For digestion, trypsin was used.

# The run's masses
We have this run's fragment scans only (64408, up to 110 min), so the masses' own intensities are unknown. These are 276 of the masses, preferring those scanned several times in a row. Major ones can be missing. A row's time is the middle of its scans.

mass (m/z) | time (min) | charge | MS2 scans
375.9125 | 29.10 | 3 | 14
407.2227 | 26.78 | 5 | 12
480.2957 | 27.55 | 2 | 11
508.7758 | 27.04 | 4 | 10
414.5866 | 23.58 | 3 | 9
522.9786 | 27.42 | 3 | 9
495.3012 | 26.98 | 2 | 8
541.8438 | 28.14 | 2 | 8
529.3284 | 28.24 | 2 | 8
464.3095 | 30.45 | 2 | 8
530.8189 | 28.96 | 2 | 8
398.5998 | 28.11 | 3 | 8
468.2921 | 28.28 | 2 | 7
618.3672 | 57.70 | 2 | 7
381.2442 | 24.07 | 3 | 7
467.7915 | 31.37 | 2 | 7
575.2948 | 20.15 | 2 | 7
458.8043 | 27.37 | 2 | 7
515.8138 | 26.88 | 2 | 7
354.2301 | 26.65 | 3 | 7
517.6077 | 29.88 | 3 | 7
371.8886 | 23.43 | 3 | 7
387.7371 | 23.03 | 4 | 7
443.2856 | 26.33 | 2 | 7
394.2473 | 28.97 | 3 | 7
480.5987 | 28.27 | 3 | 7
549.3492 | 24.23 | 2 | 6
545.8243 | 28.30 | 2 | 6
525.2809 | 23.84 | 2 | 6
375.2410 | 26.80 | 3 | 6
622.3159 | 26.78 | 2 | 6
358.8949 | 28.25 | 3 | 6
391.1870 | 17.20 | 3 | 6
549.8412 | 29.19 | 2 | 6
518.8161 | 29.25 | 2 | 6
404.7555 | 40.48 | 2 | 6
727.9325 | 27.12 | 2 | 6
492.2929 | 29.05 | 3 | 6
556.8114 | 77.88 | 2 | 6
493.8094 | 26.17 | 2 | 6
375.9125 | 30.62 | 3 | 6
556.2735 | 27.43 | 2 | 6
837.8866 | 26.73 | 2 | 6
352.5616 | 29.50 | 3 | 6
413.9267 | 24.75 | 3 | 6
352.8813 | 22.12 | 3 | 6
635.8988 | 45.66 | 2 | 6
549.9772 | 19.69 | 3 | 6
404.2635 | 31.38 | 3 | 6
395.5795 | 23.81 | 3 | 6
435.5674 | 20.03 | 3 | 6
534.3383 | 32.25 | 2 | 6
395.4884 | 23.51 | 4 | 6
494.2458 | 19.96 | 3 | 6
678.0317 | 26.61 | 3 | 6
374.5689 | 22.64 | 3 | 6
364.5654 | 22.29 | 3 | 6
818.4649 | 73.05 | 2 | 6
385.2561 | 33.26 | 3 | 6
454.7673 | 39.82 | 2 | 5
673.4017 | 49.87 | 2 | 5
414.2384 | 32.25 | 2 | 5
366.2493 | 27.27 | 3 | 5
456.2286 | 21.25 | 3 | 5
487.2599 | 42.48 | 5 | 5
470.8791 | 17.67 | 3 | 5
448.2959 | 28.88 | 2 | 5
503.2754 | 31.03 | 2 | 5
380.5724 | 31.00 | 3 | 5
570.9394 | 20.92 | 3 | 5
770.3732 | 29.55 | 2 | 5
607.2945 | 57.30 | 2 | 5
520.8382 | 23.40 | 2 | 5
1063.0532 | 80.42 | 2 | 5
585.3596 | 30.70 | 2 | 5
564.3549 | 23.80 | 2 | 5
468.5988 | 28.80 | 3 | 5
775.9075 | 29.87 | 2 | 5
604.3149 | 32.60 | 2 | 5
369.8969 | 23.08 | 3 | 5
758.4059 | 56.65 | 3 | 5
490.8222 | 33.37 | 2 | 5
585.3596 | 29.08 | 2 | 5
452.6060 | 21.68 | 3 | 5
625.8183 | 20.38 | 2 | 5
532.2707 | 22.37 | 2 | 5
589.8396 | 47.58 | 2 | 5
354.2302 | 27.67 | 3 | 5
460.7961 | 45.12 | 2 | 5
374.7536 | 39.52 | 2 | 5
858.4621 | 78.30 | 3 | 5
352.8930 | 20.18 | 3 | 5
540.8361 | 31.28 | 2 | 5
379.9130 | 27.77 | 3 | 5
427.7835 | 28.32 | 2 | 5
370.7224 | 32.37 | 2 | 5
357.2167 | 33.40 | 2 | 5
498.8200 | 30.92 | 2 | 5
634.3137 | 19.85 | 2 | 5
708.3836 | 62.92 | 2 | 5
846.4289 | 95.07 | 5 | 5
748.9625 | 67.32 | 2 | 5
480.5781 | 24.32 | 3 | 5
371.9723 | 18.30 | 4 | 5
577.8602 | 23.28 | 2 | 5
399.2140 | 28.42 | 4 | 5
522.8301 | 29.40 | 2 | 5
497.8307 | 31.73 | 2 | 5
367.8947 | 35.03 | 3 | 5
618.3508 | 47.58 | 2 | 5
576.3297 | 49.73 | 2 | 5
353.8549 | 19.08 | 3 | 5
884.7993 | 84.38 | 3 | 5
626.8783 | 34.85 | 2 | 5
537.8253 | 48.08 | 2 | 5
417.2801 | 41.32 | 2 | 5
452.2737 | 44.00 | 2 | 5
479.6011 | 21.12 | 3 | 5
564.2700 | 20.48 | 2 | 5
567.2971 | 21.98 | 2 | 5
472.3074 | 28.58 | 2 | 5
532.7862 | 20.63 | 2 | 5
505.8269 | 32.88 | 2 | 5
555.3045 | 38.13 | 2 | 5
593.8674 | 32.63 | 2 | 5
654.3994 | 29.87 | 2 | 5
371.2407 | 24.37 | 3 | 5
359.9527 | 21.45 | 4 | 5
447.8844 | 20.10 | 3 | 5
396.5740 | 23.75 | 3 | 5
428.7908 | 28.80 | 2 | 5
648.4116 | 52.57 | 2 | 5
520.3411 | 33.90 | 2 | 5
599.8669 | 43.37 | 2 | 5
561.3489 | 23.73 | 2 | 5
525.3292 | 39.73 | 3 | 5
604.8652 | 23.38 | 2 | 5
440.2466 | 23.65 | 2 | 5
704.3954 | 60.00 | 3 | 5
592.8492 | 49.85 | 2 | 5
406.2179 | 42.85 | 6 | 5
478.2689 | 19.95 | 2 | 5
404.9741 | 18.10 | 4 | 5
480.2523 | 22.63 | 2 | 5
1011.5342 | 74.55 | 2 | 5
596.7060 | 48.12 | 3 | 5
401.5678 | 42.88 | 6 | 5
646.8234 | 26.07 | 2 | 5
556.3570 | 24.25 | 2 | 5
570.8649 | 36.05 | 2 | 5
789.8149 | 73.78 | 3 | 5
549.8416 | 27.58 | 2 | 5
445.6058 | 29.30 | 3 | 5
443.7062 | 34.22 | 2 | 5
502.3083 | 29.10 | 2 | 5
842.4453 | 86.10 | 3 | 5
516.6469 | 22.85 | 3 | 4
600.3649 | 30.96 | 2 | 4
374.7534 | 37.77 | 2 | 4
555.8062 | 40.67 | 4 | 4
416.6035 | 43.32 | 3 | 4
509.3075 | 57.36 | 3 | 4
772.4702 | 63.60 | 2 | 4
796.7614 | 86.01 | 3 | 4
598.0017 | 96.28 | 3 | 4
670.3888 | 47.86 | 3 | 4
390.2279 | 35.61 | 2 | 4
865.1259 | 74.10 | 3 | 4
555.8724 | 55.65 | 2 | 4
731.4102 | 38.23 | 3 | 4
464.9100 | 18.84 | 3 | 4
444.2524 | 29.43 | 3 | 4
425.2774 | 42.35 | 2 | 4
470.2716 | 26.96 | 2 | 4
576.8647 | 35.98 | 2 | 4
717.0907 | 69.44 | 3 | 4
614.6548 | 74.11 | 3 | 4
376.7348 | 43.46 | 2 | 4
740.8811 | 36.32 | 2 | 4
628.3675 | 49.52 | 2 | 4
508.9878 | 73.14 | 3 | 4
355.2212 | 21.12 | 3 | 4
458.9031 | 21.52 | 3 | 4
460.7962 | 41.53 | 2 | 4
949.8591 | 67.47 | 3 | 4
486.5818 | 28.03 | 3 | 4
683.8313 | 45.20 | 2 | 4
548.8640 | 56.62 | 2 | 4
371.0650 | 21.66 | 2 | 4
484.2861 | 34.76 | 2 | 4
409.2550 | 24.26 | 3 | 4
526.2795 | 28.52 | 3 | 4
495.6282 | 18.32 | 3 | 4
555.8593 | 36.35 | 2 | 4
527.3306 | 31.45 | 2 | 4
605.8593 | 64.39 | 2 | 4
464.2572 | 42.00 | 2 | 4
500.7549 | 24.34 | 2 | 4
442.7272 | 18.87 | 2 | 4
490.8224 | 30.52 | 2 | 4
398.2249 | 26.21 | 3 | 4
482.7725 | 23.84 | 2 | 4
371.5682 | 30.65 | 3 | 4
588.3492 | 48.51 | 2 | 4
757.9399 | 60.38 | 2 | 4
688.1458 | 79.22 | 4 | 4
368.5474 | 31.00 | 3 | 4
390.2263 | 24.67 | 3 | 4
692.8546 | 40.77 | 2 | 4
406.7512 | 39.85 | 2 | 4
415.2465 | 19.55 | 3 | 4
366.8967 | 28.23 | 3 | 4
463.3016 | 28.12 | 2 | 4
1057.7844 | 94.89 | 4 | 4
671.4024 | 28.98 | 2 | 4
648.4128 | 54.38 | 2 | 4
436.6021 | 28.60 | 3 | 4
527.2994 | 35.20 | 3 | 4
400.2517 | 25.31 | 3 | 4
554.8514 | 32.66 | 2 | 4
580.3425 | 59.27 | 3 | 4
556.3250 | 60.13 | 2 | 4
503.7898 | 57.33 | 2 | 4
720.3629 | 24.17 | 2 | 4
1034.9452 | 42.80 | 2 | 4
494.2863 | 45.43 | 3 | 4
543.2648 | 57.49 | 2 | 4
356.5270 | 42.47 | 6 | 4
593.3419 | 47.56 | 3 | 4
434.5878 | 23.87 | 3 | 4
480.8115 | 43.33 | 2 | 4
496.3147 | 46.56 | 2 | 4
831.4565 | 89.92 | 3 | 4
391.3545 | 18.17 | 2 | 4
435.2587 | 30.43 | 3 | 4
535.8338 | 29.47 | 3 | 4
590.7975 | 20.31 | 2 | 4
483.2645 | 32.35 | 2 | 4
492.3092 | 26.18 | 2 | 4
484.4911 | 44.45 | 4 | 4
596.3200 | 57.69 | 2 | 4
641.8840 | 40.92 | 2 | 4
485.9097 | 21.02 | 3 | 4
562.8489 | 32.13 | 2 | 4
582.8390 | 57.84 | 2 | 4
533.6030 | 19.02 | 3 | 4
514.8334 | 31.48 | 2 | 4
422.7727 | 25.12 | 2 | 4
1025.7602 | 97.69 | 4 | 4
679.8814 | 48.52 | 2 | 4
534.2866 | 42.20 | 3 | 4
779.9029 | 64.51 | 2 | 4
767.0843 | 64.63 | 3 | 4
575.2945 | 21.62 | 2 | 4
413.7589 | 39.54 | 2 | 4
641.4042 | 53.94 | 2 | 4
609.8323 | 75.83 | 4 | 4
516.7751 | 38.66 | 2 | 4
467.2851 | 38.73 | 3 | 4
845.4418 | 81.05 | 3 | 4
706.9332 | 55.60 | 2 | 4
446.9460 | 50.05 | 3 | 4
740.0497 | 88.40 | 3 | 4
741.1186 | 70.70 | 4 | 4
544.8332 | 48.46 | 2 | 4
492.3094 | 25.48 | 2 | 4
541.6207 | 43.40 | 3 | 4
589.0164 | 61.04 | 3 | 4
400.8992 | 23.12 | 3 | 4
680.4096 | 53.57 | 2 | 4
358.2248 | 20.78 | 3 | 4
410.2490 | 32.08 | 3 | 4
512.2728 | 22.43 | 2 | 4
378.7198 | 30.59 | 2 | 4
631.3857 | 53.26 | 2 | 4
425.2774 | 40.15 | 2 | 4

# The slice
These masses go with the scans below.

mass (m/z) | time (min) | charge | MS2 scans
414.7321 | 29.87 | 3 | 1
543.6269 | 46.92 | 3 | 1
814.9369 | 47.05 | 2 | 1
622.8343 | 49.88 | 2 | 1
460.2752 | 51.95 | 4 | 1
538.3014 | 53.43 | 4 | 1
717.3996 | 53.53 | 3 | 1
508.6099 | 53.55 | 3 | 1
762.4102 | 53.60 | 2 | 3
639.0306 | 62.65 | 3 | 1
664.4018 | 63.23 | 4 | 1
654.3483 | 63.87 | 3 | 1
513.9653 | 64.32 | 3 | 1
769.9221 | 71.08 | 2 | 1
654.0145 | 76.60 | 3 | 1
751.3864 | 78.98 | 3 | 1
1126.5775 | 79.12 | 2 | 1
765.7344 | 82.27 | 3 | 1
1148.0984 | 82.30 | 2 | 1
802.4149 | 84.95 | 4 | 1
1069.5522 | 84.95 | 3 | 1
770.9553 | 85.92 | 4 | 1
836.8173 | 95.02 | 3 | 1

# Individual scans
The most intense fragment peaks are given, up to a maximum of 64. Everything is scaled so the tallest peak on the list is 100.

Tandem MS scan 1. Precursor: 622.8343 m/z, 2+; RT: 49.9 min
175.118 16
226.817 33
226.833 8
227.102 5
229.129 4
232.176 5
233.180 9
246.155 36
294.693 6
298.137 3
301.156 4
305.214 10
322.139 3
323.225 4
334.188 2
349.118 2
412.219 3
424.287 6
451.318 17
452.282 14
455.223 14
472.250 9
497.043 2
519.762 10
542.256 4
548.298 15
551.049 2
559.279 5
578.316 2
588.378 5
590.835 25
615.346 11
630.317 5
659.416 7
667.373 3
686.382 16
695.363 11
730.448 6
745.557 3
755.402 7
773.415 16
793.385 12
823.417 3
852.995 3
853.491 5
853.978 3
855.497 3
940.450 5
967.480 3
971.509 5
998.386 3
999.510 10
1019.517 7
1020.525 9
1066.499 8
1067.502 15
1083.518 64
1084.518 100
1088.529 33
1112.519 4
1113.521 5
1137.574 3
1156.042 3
Call: [TMTpro]-FYASPEAR
ID confidence: 99%
What each peak is: y2 at 246.155, b4 at 773.415, b3 at 686.382, y1 at 175.118, b1 at 452.282, y4-NH3 at 455.223, y7 at 793.385, b2 at 615.346, b6 at 999.510, cleaved tag at 305.214, y4 at 472.250, b4-H2O at 755.402, a1 at 424.287, y6 at 630.317, y5 at 559.279, a6 at 971.509, y5-NH3 at 542.256, y2-NH3 at 229.129, internal PEA at 298.137, internal YAS at 322.139

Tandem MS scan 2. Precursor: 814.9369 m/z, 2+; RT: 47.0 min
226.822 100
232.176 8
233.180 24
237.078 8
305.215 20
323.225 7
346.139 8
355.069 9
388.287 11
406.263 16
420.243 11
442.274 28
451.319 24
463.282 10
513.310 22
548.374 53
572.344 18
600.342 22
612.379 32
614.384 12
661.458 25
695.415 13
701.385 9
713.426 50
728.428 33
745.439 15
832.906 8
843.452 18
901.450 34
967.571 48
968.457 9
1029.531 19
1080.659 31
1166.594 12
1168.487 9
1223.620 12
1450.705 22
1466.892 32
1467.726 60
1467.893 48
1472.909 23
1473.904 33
Call: [TMTpro]-TGHWDNYK[TMTpro]
ID confidence: 99%
What each peak is: b5 at 901.450, y3 at 728.428, y1 at 451.319, b3 at 600.342, cleaved tag at 305.215, y5 at 1029.531, y4 at 843.452, a3 at 572.344, b1 at 406.263, y2 at 614.384, y7 at 1223.620, y6 at 1166.594, b2 at 463.282

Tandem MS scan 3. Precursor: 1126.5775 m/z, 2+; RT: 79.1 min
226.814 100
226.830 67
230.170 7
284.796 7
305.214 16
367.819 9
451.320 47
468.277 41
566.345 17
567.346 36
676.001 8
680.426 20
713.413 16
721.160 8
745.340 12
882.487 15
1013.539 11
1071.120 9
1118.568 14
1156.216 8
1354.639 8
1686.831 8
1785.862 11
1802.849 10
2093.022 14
Call: [TMTpro]-YVLSDENNGGWFDK[TMTpro]
ID confidence: 99%
What each peak is: y1 at 451.320, b1 at 468.277, b2 at 567.346, b3 at 680.426, y2 at 566.345, cleaved tag at 305.214, y3 at 713.413, b5 at 882.487, y6 at 1013.539

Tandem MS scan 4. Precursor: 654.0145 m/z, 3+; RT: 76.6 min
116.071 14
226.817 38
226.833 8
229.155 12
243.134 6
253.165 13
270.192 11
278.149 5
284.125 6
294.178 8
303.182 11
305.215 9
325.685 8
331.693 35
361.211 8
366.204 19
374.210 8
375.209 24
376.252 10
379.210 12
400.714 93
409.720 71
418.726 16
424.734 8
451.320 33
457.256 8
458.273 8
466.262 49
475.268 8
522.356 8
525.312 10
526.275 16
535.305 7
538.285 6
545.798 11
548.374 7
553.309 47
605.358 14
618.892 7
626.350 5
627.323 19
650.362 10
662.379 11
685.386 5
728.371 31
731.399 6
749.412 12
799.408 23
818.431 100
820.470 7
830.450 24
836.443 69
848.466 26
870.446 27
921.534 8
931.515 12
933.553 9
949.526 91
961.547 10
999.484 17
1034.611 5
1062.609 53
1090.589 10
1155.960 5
Call: LRPGEPPTLEAATTFFGR
ID confidence: 99%
What each peak is: b5 at 553.309, y6 at 728.371, y8 at 870.446, b8 at 848.466, b8-H2O at 830.450, y7 at 799.408, y5 at 627.323, y9 at 999.484, y4 at 526.275, b2-NH3 at 253.165, y3 at 379.210, b2 at 270.192, b10++ at 545.798, b9 at 961.547, b6 at 650.362, a5 at 525.312, b10 at 1090.589, a9 at 933.553, b6++ at 325.685, b7++ at 374.210, b8++ at 424.734, a8 at 820.470, internal PGE at 284.125, internal PPTLE at 538.285

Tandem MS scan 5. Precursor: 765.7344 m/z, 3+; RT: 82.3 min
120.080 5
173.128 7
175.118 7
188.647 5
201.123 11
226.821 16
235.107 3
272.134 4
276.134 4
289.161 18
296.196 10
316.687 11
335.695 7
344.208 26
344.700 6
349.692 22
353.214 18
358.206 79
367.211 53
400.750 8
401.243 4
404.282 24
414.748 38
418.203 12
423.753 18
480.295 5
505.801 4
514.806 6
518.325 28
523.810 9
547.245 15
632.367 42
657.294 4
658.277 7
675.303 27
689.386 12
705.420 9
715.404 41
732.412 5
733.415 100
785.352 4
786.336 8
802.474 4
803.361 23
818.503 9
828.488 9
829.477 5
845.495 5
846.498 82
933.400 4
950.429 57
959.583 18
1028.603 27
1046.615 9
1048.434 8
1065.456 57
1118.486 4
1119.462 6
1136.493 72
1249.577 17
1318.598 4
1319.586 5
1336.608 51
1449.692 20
Call: [TMTpro]-VNNTLISLADFQQEENR
ID confidence: 99%
What each peak is: b4 at 733.415, b5 at 846.498, y9 at 1136.493, y7 at 950.429, y8 at 1065.456, y11 at 1336.608, b3 at 632.367, b4-H2O at 715.404, b2 at 518.325, b7-H2O at 1028.603, y5 at 675.303, b1 at 404.282, y6 at 803.361, y12 at 1449.692, y2 at 289.161, b6 at 959.583, y10 at 1249.577, y4 at 547.245, y3 at 418.203, internal IS at 201.123, b5-H2O at 828.488, a4 at 705.420, b7 at 1046.615, a5 at 818.503, y8-NH3 at 1048.434, y6-NH3 at 786.336, y5-NH3 at 658.277, y1 at 175.118, internal IS-CO at 173.128, y9-NH3 at 1119.462, b5-NH3 at 829.477, y11-NH3 at 1319.586, F immonium at 120.080, y6-H2O at 785.352, internal FQ at 276.134, y5-H2O at 657.294, y2-NH3 at 272.134, y7-NH3 at 933.400, y11-H2O at 1318.598, y9-H2O at 1118.486

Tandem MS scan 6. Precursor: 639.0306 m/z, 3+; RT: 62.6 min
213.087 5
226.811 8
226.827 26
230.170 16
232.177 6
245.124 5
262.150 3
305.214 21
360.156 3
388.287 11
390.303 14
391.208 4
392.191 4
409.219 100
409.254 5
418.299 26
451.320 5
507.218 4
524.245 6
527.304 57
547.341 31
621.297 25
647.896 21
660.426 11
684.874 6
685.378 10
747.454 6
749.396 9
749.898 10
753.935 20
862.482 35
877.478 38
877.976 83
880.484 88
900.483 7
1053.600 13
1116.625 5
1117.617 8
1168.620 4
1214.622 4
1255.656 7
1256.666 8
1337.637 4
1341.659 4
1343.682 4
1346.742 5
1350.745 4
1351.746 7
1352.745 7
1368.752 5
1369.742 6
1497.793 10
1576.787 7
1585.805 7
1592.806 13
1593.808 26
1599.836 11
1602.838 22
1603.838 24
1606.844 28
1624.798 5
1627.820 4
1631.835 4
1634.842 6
Call: [TMTpro]-IEISDK[TMTpro]PDFSR
ID confidence: 99%
What each peak is: y3 at 409.219, y6++ at 527.304, b5 at 862.482, b2 at 547.341, b1 at 418.299, y5 at 621.297, cleaved tag at 305.214, b6++ at 647.896, b8++ at 753.935, a1 at 390.303, y6 at 1053.600, b3 at 660.426, y10++ M+1 at 749.898, y10 at 1497.793, y9++ M+1 at 685.378, y10++ at 749.396, y8 M+1 at 1256.666, y8 at 1255.656, y9++ at 684.874, y4 at 524.245, b4 at 747.454, y9 at 1368.752, y2-NH3 at 245.124, internal PD at 213.087, y4-NH3 at 507.218, y3-NH3 at 392.191, y3-H2O at 391.208, y7 at 1168.620, y2 at 262.150, internal PDF at 360.156

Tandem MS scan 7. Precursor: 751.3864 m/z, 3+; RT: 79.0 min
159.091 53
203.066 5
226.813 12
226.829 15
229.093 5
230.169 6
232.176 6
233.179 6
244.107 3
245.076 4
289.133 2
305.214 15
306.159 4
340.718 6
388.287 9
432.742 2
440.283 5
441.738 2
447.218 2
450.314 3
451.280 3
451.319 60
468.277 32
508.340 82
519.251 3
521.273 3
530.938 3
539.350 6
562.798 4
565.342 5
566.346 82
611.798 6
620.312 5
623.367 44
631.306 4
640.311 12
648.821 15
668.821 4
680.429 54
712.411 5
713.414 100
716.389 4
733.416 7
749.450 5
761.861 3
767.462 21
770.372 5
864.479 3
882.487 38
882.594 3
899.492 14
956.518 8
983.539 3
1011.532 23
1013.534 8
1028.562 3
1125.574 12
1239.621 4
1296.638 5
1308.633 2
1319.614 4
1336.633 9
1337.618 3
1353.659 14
Same neutral mass as scan 3, at another charge and at about the same time. Shared peaks include that scan's b1, b3, b5, y1, y2, y3 and y6.
Call: [TMTpro]-YVLSDENNGGWFDK[TMTpro]
ID confidence: 99%
What each peak is: y3 at 713.414, y2 at 566.346, y1 at 451.319, b3 at 680.429, W immonium at 159.091, b5 at 882.487, b1 at 468.277, b6 at 1011.532, b4 at 767.462, cleaved tag at 305.214, b10 at 1353.659, y4 at 899.492, b7 at 1125.574, b10-NH3 at 1336.633, y6 at 1013.534, y5 at 956.518, a2 at 539.350, a1 at 440.283, b9 at 1296.638, internal NN at 229.093, b4-H2O at 749.450, internal SD at 203.066, internal DE at 245.076, b8 at 1239.621, internal GW at 244.107, b5-H2O at 864.479, a6 at 983.539, y4-NH3++ at 441.738

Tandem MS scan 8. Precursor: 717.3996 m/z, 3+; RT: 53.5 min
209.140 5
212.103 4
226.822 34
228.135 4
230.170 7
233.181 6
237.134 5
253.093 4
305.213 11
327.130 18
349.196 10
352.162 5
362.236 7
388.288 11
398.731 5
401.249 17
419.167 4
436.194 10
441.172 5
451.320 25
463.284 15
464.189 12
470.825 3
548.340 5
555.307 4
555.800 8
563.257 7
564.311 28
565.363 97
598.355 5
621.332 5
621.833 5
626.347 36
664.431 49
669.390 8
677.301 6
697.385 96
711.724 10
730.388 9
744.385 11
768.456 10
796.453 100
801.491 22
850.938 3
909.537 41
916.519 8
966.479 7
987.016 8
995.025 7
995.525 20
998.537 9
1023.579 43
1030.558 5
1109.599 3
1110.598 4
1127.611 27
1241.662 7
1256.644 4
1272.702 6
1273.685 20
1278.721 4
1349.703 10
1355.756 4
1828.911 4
Call: [TMTpro]-GTYAVINPNDHVNK[TMTpro]
ID confidence: 99%
What each peak is: b5 at 796.453, y2 at 565.363, b4 at 697.385, y3 at 664.431, b7 at 1023.579, b6 at 909.537, b3 at 626.347, y7++ at 564.311, y7 at 1127.611, y1 at 451.320, y4 at 801.491, internal PND at 327.130, y4++ at 401.249, b2 at 463.284, internal PNDH at 464.189, cleaved tag at 305.213, a5 at 768.456, b10 at 1349.703, prec-NH3+++ at 711.724, y5 at 916.519, y7-NH3++ at 555.800, a4 at 669.390, b1 at 362.236, internal PNDHV at 563.257, y8 at 1241.662, internal PNDHVN at 677.301, a3 at 598.355, internal HV at 237.134, y2-NH3 at 548.340, y8++ M+1 at 621.833, y8++ at 621.332, internal DHV at 352.162, y6 at 1030.558, internal HV-CO at 209.140, internal NPND at 441.172, y7-H2O++ at 555.307, internal IN at 228.135, y7-H2O M+1 at 1110.598, internal NP at 212.103, internal DH at 253.093, y7-H2O at 1109.599

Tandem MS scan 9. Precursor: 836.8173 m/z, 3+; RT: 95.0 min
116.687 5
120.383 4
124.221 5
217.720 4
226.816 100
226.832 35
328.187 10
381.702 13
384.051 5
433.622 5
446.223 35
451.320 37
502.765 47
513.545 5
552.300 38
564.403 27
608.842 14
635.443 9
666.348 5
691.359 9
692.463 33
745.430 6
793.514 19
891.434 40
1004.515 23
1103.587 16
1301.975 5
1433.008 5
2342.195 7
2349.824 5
Call: [TMTpro]-GAEEAELVIDVATLTGAIK[TMTpro]
ID confidence: 99%
What each peak is: b6 at 891.434, y1 at 451.320, y4 at 692.463, y2 at 564.403, b7 at 1004.515, y5 at 793.514, b8 at 1103.587, internal VID at 328.187, y3 at 635.443, b4 at 691.359

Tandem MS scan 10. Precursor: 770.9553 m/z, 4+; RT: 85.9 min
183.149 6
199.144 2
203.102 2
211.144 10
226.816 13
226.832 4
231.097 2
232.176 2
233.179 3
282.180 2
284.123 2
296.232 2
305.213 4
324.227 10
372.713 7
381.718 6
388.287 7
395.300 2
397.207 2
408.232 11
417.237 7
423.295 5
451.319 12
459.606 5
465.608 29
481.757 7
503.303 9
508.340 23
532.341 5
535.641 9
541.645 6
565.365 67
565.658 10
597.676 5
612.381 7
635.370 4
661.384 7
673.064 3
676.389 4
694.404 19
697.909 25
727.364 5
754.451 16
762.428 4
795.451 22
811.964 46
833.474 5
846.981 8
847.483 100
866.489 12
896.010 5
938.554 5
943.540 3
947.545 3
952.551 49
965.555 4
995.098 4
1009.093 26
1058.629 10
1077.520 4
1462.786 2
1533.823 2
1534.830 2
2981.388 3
Call: [TMTpro]-GAVETAEK[TMTpro]LDAPLIVVATQ[Deamidated]GGK[TMTpro]
ID confidence: 99%
What each peak is: b11++ at 847.483, y3 at 565.365, b13++ at 952.551, b10++ at 811.964, b14++ at 1009.093, b8++ at 697.909, y2 at 508.340, y5 at 795.451, y4 at 694.404, b9++ at 754.451, y1 at 451.319, y6 at 866.489, b15++ at 1058.629, internal PL at 211.144, internal PLI at 324.227, b4 at 661.384, internal PL-CO at 183.149, b3 at 532.341, b12++ at 896.010, b6 at 833.474, internal PLIV at 423.295, cleaved tag at 305.213, y7 at 965.555, b5 at 762.428, y4-H2O at 676.389, y7-H2O at 947.545, b13-H2O++ at 943.540, internal APL at 282.180, internal VV at 199.144, internal ET-CO at 203.102, internal ET at 231.097, internal DAP at 284.123, internal LDAP at 397.207

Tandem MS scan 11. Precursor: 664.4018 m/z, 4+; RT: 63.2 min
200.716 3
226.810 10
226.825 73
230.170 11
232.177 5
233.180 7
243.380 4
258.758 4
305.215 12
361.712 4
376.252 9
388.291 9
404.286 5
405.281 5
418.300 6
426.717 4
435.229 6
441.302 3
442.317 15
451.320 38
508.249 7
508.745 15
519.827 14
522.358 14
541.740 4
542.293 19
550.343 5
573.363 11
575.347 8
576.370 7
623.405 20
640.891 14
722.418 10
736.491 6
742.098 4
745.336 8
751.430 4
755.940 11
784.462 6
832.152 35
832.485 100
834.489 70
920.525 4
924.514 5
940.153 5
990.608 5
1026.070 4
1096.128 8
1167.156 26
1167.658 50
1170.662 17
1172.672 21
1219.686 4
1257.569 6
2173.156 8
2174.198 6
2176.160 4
Call: [TMTpro]-AK[TMTpro]TELETEFNK[TMTpro]K[TMTpro]
ID confidence: 90%
What each peak is: y1 at 451.320, y2++ at 442.317, b4++ at 519.827, b6++ at 640.891, cleaved tag at 305.215, b8++ at 755.940, b1 at 376.252, b5++ at 576.370
Another precursor seems to contribute: [TMTpro]-VGNFM[Oxidation]DDSAITAK[TMTpro] [z=3] - y2 at 522.358, b3 at 575.347, y3 at 623.405, b4 at 722.418, y4 at 736.491

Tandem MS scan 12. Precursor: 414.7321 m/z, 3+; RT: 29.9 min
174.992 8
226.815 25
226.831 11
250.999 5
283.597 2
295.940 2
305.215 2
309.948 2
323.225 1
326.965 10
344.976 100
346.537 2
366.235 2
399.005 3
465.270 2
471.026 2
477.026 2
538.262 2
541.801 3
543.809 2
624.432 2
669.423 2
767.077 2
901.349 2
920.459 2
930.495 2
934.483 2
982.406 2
Call: unidentified

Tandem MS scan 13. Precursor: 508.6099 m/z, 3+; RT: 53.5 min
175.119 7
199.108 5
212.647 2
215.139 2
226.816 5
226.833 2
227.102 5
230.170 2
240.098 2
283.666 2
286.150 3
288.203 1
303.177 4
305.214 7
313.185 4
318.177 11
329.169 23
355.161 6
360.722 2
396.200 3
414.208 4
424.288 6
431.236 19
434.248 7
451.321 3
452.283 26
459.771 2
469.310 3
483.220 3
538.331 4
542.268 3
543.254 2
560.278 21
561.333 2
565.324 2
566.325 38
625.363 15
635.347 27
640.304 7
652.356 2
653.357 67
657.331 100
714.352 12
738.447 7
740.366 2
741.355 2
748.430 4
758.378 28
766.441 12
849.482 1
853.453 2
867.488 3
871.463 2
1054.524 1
Call: [TMTpro]-FNSLTPEQQR
ID confidence: 99%
What each peak is: y5 at 657.331, b3 at 653.357, b2 at 566.325, y6 at 758.378, b3-H2O at 635.347, b1 at 452.283, y5++ at 329.169, y4 at 560.278, y3 at 431.236, a3 at 625.363, b4 at 766.441, cleaved tag at 305.214, y1 at 175.119, y5-NH3 at 640.304, a4 at 738.447, internal PEQ at 355.161, a1 at 424.288, internal PE at 227.102, internal TP at 199.108, y3-NH3 at 414.208, a2 at 538.331, y2 at 303.177, b4-H2O at 748.430, y2-NH3 at 286.150, internal PEQQ at 483.220, y4-H2O at 542.268, b5 at 867.488, internal LT at 215.139, y7-H2O at 853.453, y4-NH3 at 543.254, y6-H2O at 740.366, y6-NH3 at 741.355, y7 at 871.463, b5-H2O at 849.482, y9-H2O at 1054.524

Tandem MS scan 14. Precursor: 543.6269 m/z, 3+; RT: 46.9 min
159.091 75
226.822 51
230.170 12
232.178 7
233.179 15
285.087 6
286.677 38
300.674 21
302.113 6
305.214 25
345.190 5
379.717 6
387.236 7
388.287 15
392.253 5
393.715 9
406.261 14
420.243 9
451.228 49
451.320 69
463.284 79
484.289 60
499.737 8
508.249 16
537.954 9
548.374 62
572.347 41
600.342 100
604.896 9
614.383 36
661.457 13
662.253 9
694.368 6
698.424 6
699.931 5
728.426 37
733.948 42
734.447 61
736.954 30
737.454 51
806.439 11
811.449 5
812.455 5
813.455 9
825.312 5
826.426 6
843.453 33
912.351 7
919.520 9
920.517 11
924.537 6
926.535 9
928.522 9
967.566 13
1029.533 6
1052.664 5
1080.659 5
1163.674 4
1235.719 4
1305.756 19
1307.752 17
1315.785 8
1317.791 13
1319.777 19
The same neutral mass as scan 2, at another charge and at about the same time. The peaks in common include scan 2's b1, b2, b3, y1, y2, y3, y4 and y5.
Call: [TMTpro]-TGHWDNYK[TMTpro]
ID confidence: 99%
What each peak is: b3 at 600.342, b2 at 463.284, W immonium at 159.091, y1 at 451.320, b5++ at 451.228, a3 at 572.347, y3 at 728.426, y2 at 614.383, y4 at 843.453, cleaved tag at 305.214, b3++ at 300.674, b6++ at 508.249, b1 at 406.261, b4++ at 393.715, prec-NH3+++ at 537.954, b6-NH3++ at 499.737, y5 at 1029.533, internal WD at 302.113, y4-NH3 at 826.426

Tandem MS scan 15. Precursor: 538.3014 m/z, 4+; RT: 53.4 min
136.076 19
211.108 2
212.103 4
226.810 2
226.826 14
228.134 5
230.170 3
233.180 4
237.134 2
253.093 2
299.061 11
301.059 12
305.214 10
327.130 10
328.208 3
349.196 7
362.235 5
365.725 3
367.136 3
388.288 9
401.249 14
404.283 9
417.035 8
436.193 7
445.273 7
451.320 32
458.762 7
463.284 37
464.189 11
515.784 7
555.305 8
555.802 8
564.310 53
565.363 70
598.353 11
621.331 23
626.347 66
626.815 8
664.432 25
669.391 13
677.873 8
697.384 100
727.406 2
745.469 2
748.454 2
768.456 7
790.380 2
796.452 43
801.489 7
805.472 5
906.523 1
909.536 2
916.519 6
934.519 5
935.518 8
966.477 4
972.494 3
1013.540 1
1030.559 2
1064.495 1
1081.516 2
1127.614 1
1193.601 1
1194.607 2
The same neutral mass as scan 8, at another charge and at about the same time. The peaks in common include that scan's y3, y4, y4++, y5, y6, y7, y7++ and y8++.
Call: [TMTpro]-GTYAVINPNDHVNK[TMTpro]
ID confidence: 99%
What each peak is: b4 at 697.384, y2 at 565.363, b3 at 626.347, y7++ at 564.310, b5 at 796.452, b2 at 463.284, y1 at 451.320, y3 at 664.432, y8++ at 621.331, Y immonium at 136.076, y4++ at 401.249, a4 at 669.391, internal PNDH at 464.189, a3 at 598.353, cleaved tag at 305.214, internal PND at 327.130, y9++ at 677.873, y7-NH3++ at 555.802, y7-H2O++ at 555.305, y6++ at 515.784, y5++ at 458.762, y4 at 801.489, b2-H2O at 445.273, a5 at 768.456, y5 at 916.519, internal IN at 228.134, b1 at 362.235, internal NP at 212.103, internal NDH at 367.136, internal DH at 253.093, y10++ at 727.406, y6 at 1030.559, internal HV at 237.134, b6 at 909.536, y6-NH3 at 1013.540, y7 at 1127.614

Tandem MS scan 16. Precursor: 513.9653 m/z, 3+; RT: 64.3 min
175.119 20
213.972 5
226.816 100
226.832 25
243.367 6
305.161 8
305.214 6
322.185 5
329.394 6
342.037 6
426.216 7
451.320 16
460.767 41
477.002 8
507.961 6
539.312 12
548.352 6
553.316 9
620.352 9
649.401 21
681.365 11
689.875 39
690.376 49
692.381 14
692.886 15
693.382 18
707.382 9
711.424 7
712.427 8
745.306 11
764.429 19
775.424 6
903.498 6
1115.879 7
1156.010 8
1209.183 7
Call: [TMTpro]-SLDRDTLIFR
ID confidence: 99%
What each peak is: y7++ at 460.767, y5 at 649.401, y1 at 175.119, y6 at 764.429, b7++ at 553.316, b3 at 620.352, y2-NH3 at 305.161, y7-NH3 at 903.498, prec-H2O+++ at 507.961, y4 at 548.352, cleaved tag at 305.214, y2 at 322.185

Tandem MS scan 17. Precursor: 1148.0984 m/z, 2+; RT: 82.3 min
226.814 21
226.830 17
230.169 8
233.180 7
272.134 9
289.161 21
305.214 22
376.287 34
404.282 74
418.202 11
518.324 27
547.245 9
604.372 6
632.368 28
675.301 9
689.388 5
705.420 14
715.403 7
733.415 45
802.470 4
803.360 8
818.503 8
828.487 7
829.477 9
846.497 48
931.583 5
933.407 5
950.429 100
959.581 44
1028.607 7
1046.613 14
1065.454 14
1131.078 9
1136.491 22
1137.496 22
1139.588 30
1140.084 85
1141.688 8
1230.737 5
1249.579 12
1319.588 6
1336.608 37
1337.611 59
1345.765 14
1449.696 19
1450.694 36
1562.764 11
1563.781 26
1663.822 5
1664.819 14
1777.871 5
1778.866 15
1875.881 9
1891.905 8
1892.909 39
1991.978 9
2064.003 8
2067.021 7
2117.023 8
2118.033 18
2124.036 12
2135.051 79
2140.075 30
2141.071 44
Same neutral mass as scan 5, at another charge and at about the same time. The peaks in common include scan 5's y5, y6, y7, y8, y9, y10, y11 and y12.
Call: [TMTpro]-VNNTLISLADFQQEENR
ID confidence: 99%
What each peak is: y7 at 950.429, b1 at 404.282, y11 M+1 at 1337.611, b5 at 846.497, b4 at 733.415, b6 at 959.581, y11 at 1336.608, a1 at 376.287, prec-NH3++ at 1139.588, b3 at 632.368, b2 at 518.324, y9 M+1 at 1137.496, y9 at 1136.491, cleaved tag at 305.214, y2 at 289.161, y12 at 1449.696, a4 at 705.420, b10 at 1345.765, b7 at 1046.613, y8 at 1065.454, y10 at 1249.579, y3 at 418.202, y13 at 1562.764, y5 at 675.301, y4 at 547.245, b5-NH3 at 829.477, y2-NH3 at 272.134, a5 at 818.503, b8-H2O at 1141.688, y16 at 1891.905, y6 at 803.360, b4-H2O at 715.403, b5-H2O at 828.487, b7-H2O at 1028.607, a3 at 604.372, y11-NH3 at 1319.588, y7-NH3 at 933.407, y15 at 1777.871, b9 at 1230.737, a6 at 931.583, y14 at 1663.822

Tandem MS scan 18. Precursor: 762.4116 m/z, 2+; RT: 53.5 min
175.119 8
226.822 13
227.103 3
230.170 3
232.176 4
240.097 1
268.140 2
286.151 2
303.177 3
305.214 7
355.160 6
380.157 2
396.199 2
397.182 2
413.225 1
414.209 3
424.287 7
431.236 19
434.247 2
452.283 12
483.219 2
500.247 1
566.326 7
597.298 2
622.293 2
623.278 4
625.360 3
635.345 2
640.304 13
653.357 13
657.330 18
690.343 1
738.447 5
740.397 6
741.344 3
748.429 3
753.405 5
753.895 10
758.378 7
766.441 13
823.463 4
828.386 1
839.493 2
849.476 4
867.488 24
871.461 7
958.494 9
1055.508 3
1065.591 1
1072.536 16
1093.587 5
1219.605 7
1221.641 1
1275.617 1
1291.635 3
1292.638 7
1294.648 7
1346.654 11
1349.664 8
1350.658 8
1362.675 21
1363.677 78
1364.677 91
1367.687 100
Same neutral mass as scan 13, in a different charge state and at about the same time. Shared peaks include scan 13's b4, b5, y1, y2, y3, y5, y6 and y7.
Call: [TMTpro]-FNSLTPEQQR
ID confidence: 99%
What each peak is: b5 at 867.488, y3 at 431.236, y5 at 657.330, y9 at 1072.536, b4 at 766.441, y5-NH3 at 640.304, b3 at 653.357, b1 at 452.283, prec-NH3++ at 753.895, y8 at 958.494, y1 at 175.119, b2 at 566.326, cleaved tag at 305.214, a1 at 424.287, y7 at 871.461, y6 at 758.378, internal PEQ at 355.160, b7 at 1093.587, prec-H2O++ at 753.405, a4 at 738.447, b5-H2O at 849.476, y9-NH3 at 1055.508, y3-NH3 at 414.209, a3 at 625.360, b4-H2O at 748.429, y2 at 303.177, internal PEQQ at 483.219, a5 at 839.493, y2-NH3 at 286.151, b3-H2O at 635.345, b8 at 1221.641, y3-H2O at 413.225, a7 at 1065.591

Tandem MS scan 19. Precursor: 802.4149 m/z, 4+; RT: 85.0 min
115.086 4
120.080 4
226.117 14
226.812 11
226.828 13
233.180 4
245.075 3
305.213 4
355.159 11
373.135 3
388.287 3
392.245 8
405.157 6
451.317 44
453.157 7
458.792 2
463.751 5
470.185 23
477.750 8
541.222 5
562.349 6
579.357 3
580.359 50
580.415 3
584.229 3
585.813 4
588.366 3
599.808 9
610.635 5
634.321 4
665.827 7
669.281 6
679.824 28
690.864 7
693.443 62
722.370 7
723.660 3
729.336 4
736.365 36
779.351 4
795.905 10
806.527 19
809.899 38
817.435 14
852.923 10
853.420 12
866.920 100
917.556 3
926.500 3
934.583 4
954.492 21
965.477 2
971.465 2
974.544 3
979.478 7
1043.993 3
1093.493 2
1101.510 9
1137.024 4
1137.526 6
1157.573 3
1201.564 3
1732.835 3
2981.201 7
Call: [TMTpro]-SPVNDHPFC[Carbamidomethyl]LFNPQEDAQILEK[TMTpro]
ID confidence: 99%
What each peak is: b12++ at 866.920, y3 at 693.443, y2 at 580.359, y1 at 451.317, b11++ at 809.899, b10++ at 736.365, b9++ at 679.824, internal PQED at 470.185, b6 at 954.492, y4 at 806.527, internal PQ at 226.117, b5 at 817.435, internal PQE at 355.159, b8++ at 599.808, b16++ at 1101.510, b1 at 392.245, b6++ at 477.750, b14++ at 979.478, b17++ M+1 at 1137.526, y2-H2O at 562.349, internal PFC[Carbamidomethyl] at 405.157, internal PQEDAQ at 669.281, internal PQEDA at 541.222, cleaved tag at 305.213, y5 at 934.583, internal PFC[Carbamidomethyl]LFN at 779.351, b17++ at 1137.024, F immonium at 120.080, b15++ at 1043.993, b12 at 1732.835, a6 at 926.500, b3 at 588.366, y5-NH3 at 917.556, internal ED at 245.075, internal QED at 373.135, y5-H2O++ at 458.792

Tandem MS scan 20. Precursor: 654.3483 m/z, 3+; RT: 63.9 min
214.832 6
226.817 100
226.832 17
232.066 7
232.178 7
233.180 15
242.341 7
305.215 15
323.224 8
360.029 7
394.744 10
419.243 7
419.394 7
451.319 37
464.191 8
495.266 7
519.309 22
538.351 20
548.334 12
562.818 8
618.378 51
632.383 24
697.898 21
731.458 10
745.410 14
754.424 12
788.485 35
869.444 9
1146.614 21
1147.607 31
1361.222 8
Call: [TMTpro]-DVVIGMGAC[Carbamidomethyl]TDSK[TMTpro]
ID confidence: 99%
What each peak is: b3 at 618.378, y1 at 451.319, b5 at 788.485, b2 at 519.309, y2 at 538.351, cleaved tag at 305.215, y4 at 754.424, b4 at 731.458

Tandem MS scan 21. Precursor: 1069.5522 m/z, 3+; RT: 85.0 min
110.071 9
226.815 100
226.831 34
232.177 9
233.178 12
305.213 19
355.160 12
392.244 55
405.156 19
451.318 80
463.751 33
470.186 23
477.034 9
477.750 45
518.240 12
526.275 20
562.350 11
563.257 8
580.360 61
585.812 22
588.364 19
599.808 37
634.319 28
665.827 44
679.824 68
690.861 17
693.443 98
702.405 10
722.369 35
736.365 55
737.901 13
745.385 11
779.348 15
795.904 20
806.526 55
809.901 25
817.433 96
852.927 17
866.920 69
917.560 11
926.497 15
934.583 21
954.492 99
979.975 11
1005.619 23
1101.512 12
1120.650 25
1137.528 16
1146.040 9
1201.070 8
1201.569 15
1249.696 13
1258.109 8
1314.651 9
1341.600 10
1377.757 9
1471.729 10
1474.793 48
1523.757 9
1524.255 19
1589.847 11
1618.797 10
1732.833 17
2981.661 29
Same neutral mass as scan 19, in a different charge state and at about the same time. Shared peaks include that scan's b12, b12++, b16++, y1, y2, y3, y4 and y5.
Call: [TMTpro]-SPVNDHPFC[Carbamidomethyl]LFNPQEDAQILEK[TMTpro]
ID confidence: 99%
What each peak is: b6 at 954.492, y3 at 693.443, b5 at 817.433, y1 at 451.318, b12++ at 866.920, b9++ at 679.824, y2 at 580.360, y4 at 806.526, b1 at 392.244, b10++ at 736.365, y10 at 1474.793, b6++ at 477.750, b8++ at 599.808, b11++ at 809.901, y7 at 1120.650, y6 at 1005.619, internal PQED at 470.186, y5 at 934.583, b7++ at 526.275, internal PFC[Carbamidomethyl] at 405.156, b3 at 588.364, cleaved tag at 305.213, b12 at 1732.833, internal PFC[Carbamidomethyl]LFN at 779.348, a6 at 926.497, y10++ at 737.901, y8 at 1249.696, internal PFC[Carbamidomethyl]L at 518.240, b16++ at 1101.512, internal PQE at 355.160, y5-NH3 at 917.560, y2-H2O at 562.350, b10 at 1471.729, b11 at 1618.797, b4 at 702.405, H immonium at 110.071, y9 at 1377.757, internal PVNDH at 563.257

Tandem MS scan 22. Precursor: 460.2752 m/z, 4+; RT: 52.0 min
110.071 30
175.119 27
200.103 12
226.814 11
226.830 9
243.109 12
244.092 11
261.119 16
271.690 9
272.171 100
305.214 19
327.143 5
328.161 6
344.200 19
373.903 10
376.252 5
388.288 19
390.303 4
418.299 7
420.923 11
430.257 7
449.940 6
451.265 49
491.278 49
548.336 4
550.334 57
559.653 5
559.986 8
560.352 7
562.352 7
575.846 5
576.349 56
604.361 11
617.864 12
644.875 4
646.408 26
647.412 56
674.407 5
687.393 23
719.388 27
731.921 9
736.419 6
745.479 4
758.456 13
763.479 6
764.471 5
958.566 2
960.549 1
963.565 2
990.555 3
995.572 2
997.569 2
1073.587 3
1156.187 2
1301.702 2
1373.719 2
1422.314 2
Call: [TMTpro]-ADIDK[TMTpro]HVYLR
ID confidence: 99%
What each peak is: y4 at 550.334, b5++ at 576.349, b2 at 491.278, y3 at 451.265, H immonium at 110.071, b4 at 719.388, y1 at 175.119, y5 at 687.393, cleaved tag at 305.214, y5++ at 344.200, y7++ at 617.864, b3 at 604.361, y6+++ at 373.903, y9++ at 731.921, b6+++ at 430.257, y6++ at 560.352, y8+++ at 449.940, y8++ at 674.407, b1 at 376.252, internal DK[TMTpro] at 548.336, b6++ at 644.875

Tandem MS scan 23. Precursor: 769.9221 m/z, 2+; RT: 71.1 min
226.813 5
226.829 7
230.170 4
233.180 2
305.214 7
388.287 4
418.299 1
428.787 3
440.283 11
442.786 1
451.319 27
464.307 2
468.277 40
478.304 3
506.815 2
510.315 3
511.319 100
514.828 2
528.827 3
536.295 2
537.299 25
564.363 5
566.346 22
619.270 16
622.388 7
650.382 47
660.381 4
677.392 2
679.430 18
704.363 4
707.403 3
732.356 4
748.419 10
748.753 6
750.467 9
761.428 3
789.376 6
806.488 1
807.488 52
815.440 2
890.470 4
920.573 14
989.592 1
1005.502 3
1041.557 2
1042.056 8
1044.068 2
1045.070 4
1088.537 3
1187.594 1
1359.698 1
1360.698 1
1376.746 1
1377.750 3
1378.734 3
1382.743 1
Call: [TMTpro]-YC[Trioxidation]LGAIDK[TMTpro]
ID confidence: 80%
Alternative assignments: [TMTpro]-YC[Trioxidation]LGALDK[TMTpro] (prob. 10%)
What each peak is for the first candidate: y5 at 807.488, b1 at 468.277, y1 at 451.319, y2 at 566.346, y3 at 679.430, b2 at 619.270, y6 at 920.573, a1 at 440.283, y4 at 750.467, cleaved tag at 305.214, b4 at 789.376, b3 at 732.356, a3 at 704.363

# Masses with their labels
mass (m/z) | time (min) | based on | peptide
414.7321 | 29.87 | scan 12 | unassigned
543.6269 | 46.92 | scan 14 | [TMTpro]-TGHWDNYK[TMTpro]
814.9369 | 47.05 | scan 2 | [TMTpro]-TGHWDNYK[TMTpro]
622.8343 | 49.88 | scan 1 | [TMTpro]-FYASPEAR
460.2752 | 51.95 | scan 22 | [TMTpro]-ADIDK[TMTpro]HVYLR
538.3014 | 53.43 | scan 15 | [TMTpro]-GTYAVINPNDHVNK[TMTpro]
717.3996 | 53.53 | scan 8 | [TMTpro]-GTYAVINPNDHVNK[TMTpro]
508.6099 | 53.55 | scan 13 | [TMTpro]-FNSLTPEQQR
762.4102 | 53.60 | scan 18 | [TMTpro]-FNSLTPEQQR
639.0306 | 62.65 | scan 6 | [TMTpro]-IEISDK[TMTpro]PDFSR
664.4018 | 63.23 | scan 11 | [TMTpro]-AK[TMTpro]TELETEFNK[TMTpro]K[TMTpro]
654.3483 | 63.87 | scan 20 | [TMTpro]-DVVIGMGAC[Carbamidomethyl]TDSK[TMTpro]
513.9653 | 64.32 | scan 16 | [TMTpro]-SLDRDTLIFR
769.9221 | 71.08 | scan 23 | [TMTpro]-YC[Trioxidation]LGAIDK[TMTpro] (I or L uncertain)
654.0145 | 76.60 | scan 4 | LRPGEPPTLEAATTFFGR
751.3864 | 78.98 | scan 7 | [TMTpro]-YVLSDENNGGWFDK[TMTpro]
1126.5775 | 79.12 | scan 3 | [TMTpro]-YVLSDENNGGWFDK[TMTpro]
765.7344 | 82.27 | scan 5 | [TMTpro]-VNNTLISLADFQQEENR
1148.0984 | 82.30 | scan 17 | [TMTpro]-VNNTLISLADFQQEENR
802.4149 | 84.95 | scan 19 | [TMTpro]-SPVNDHPFC[Carbamidomethyl]LFNPQEDAQILEK[TMTpro]
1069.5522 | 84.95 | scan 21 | [TMTpro]-SPVNDHPFC[Carbamidomethyl]LFNPQEDAQILEK[TMTpro]
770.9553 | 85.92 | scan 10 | [TMTpro]-GAVETAEK[TMTpro]LDAPLIVVATQ[Deamidated]GGK[TMTpro]
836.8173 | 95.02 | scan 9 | [TMTpro]-GAEEAELVIDVATLTGAIK[TMTpro]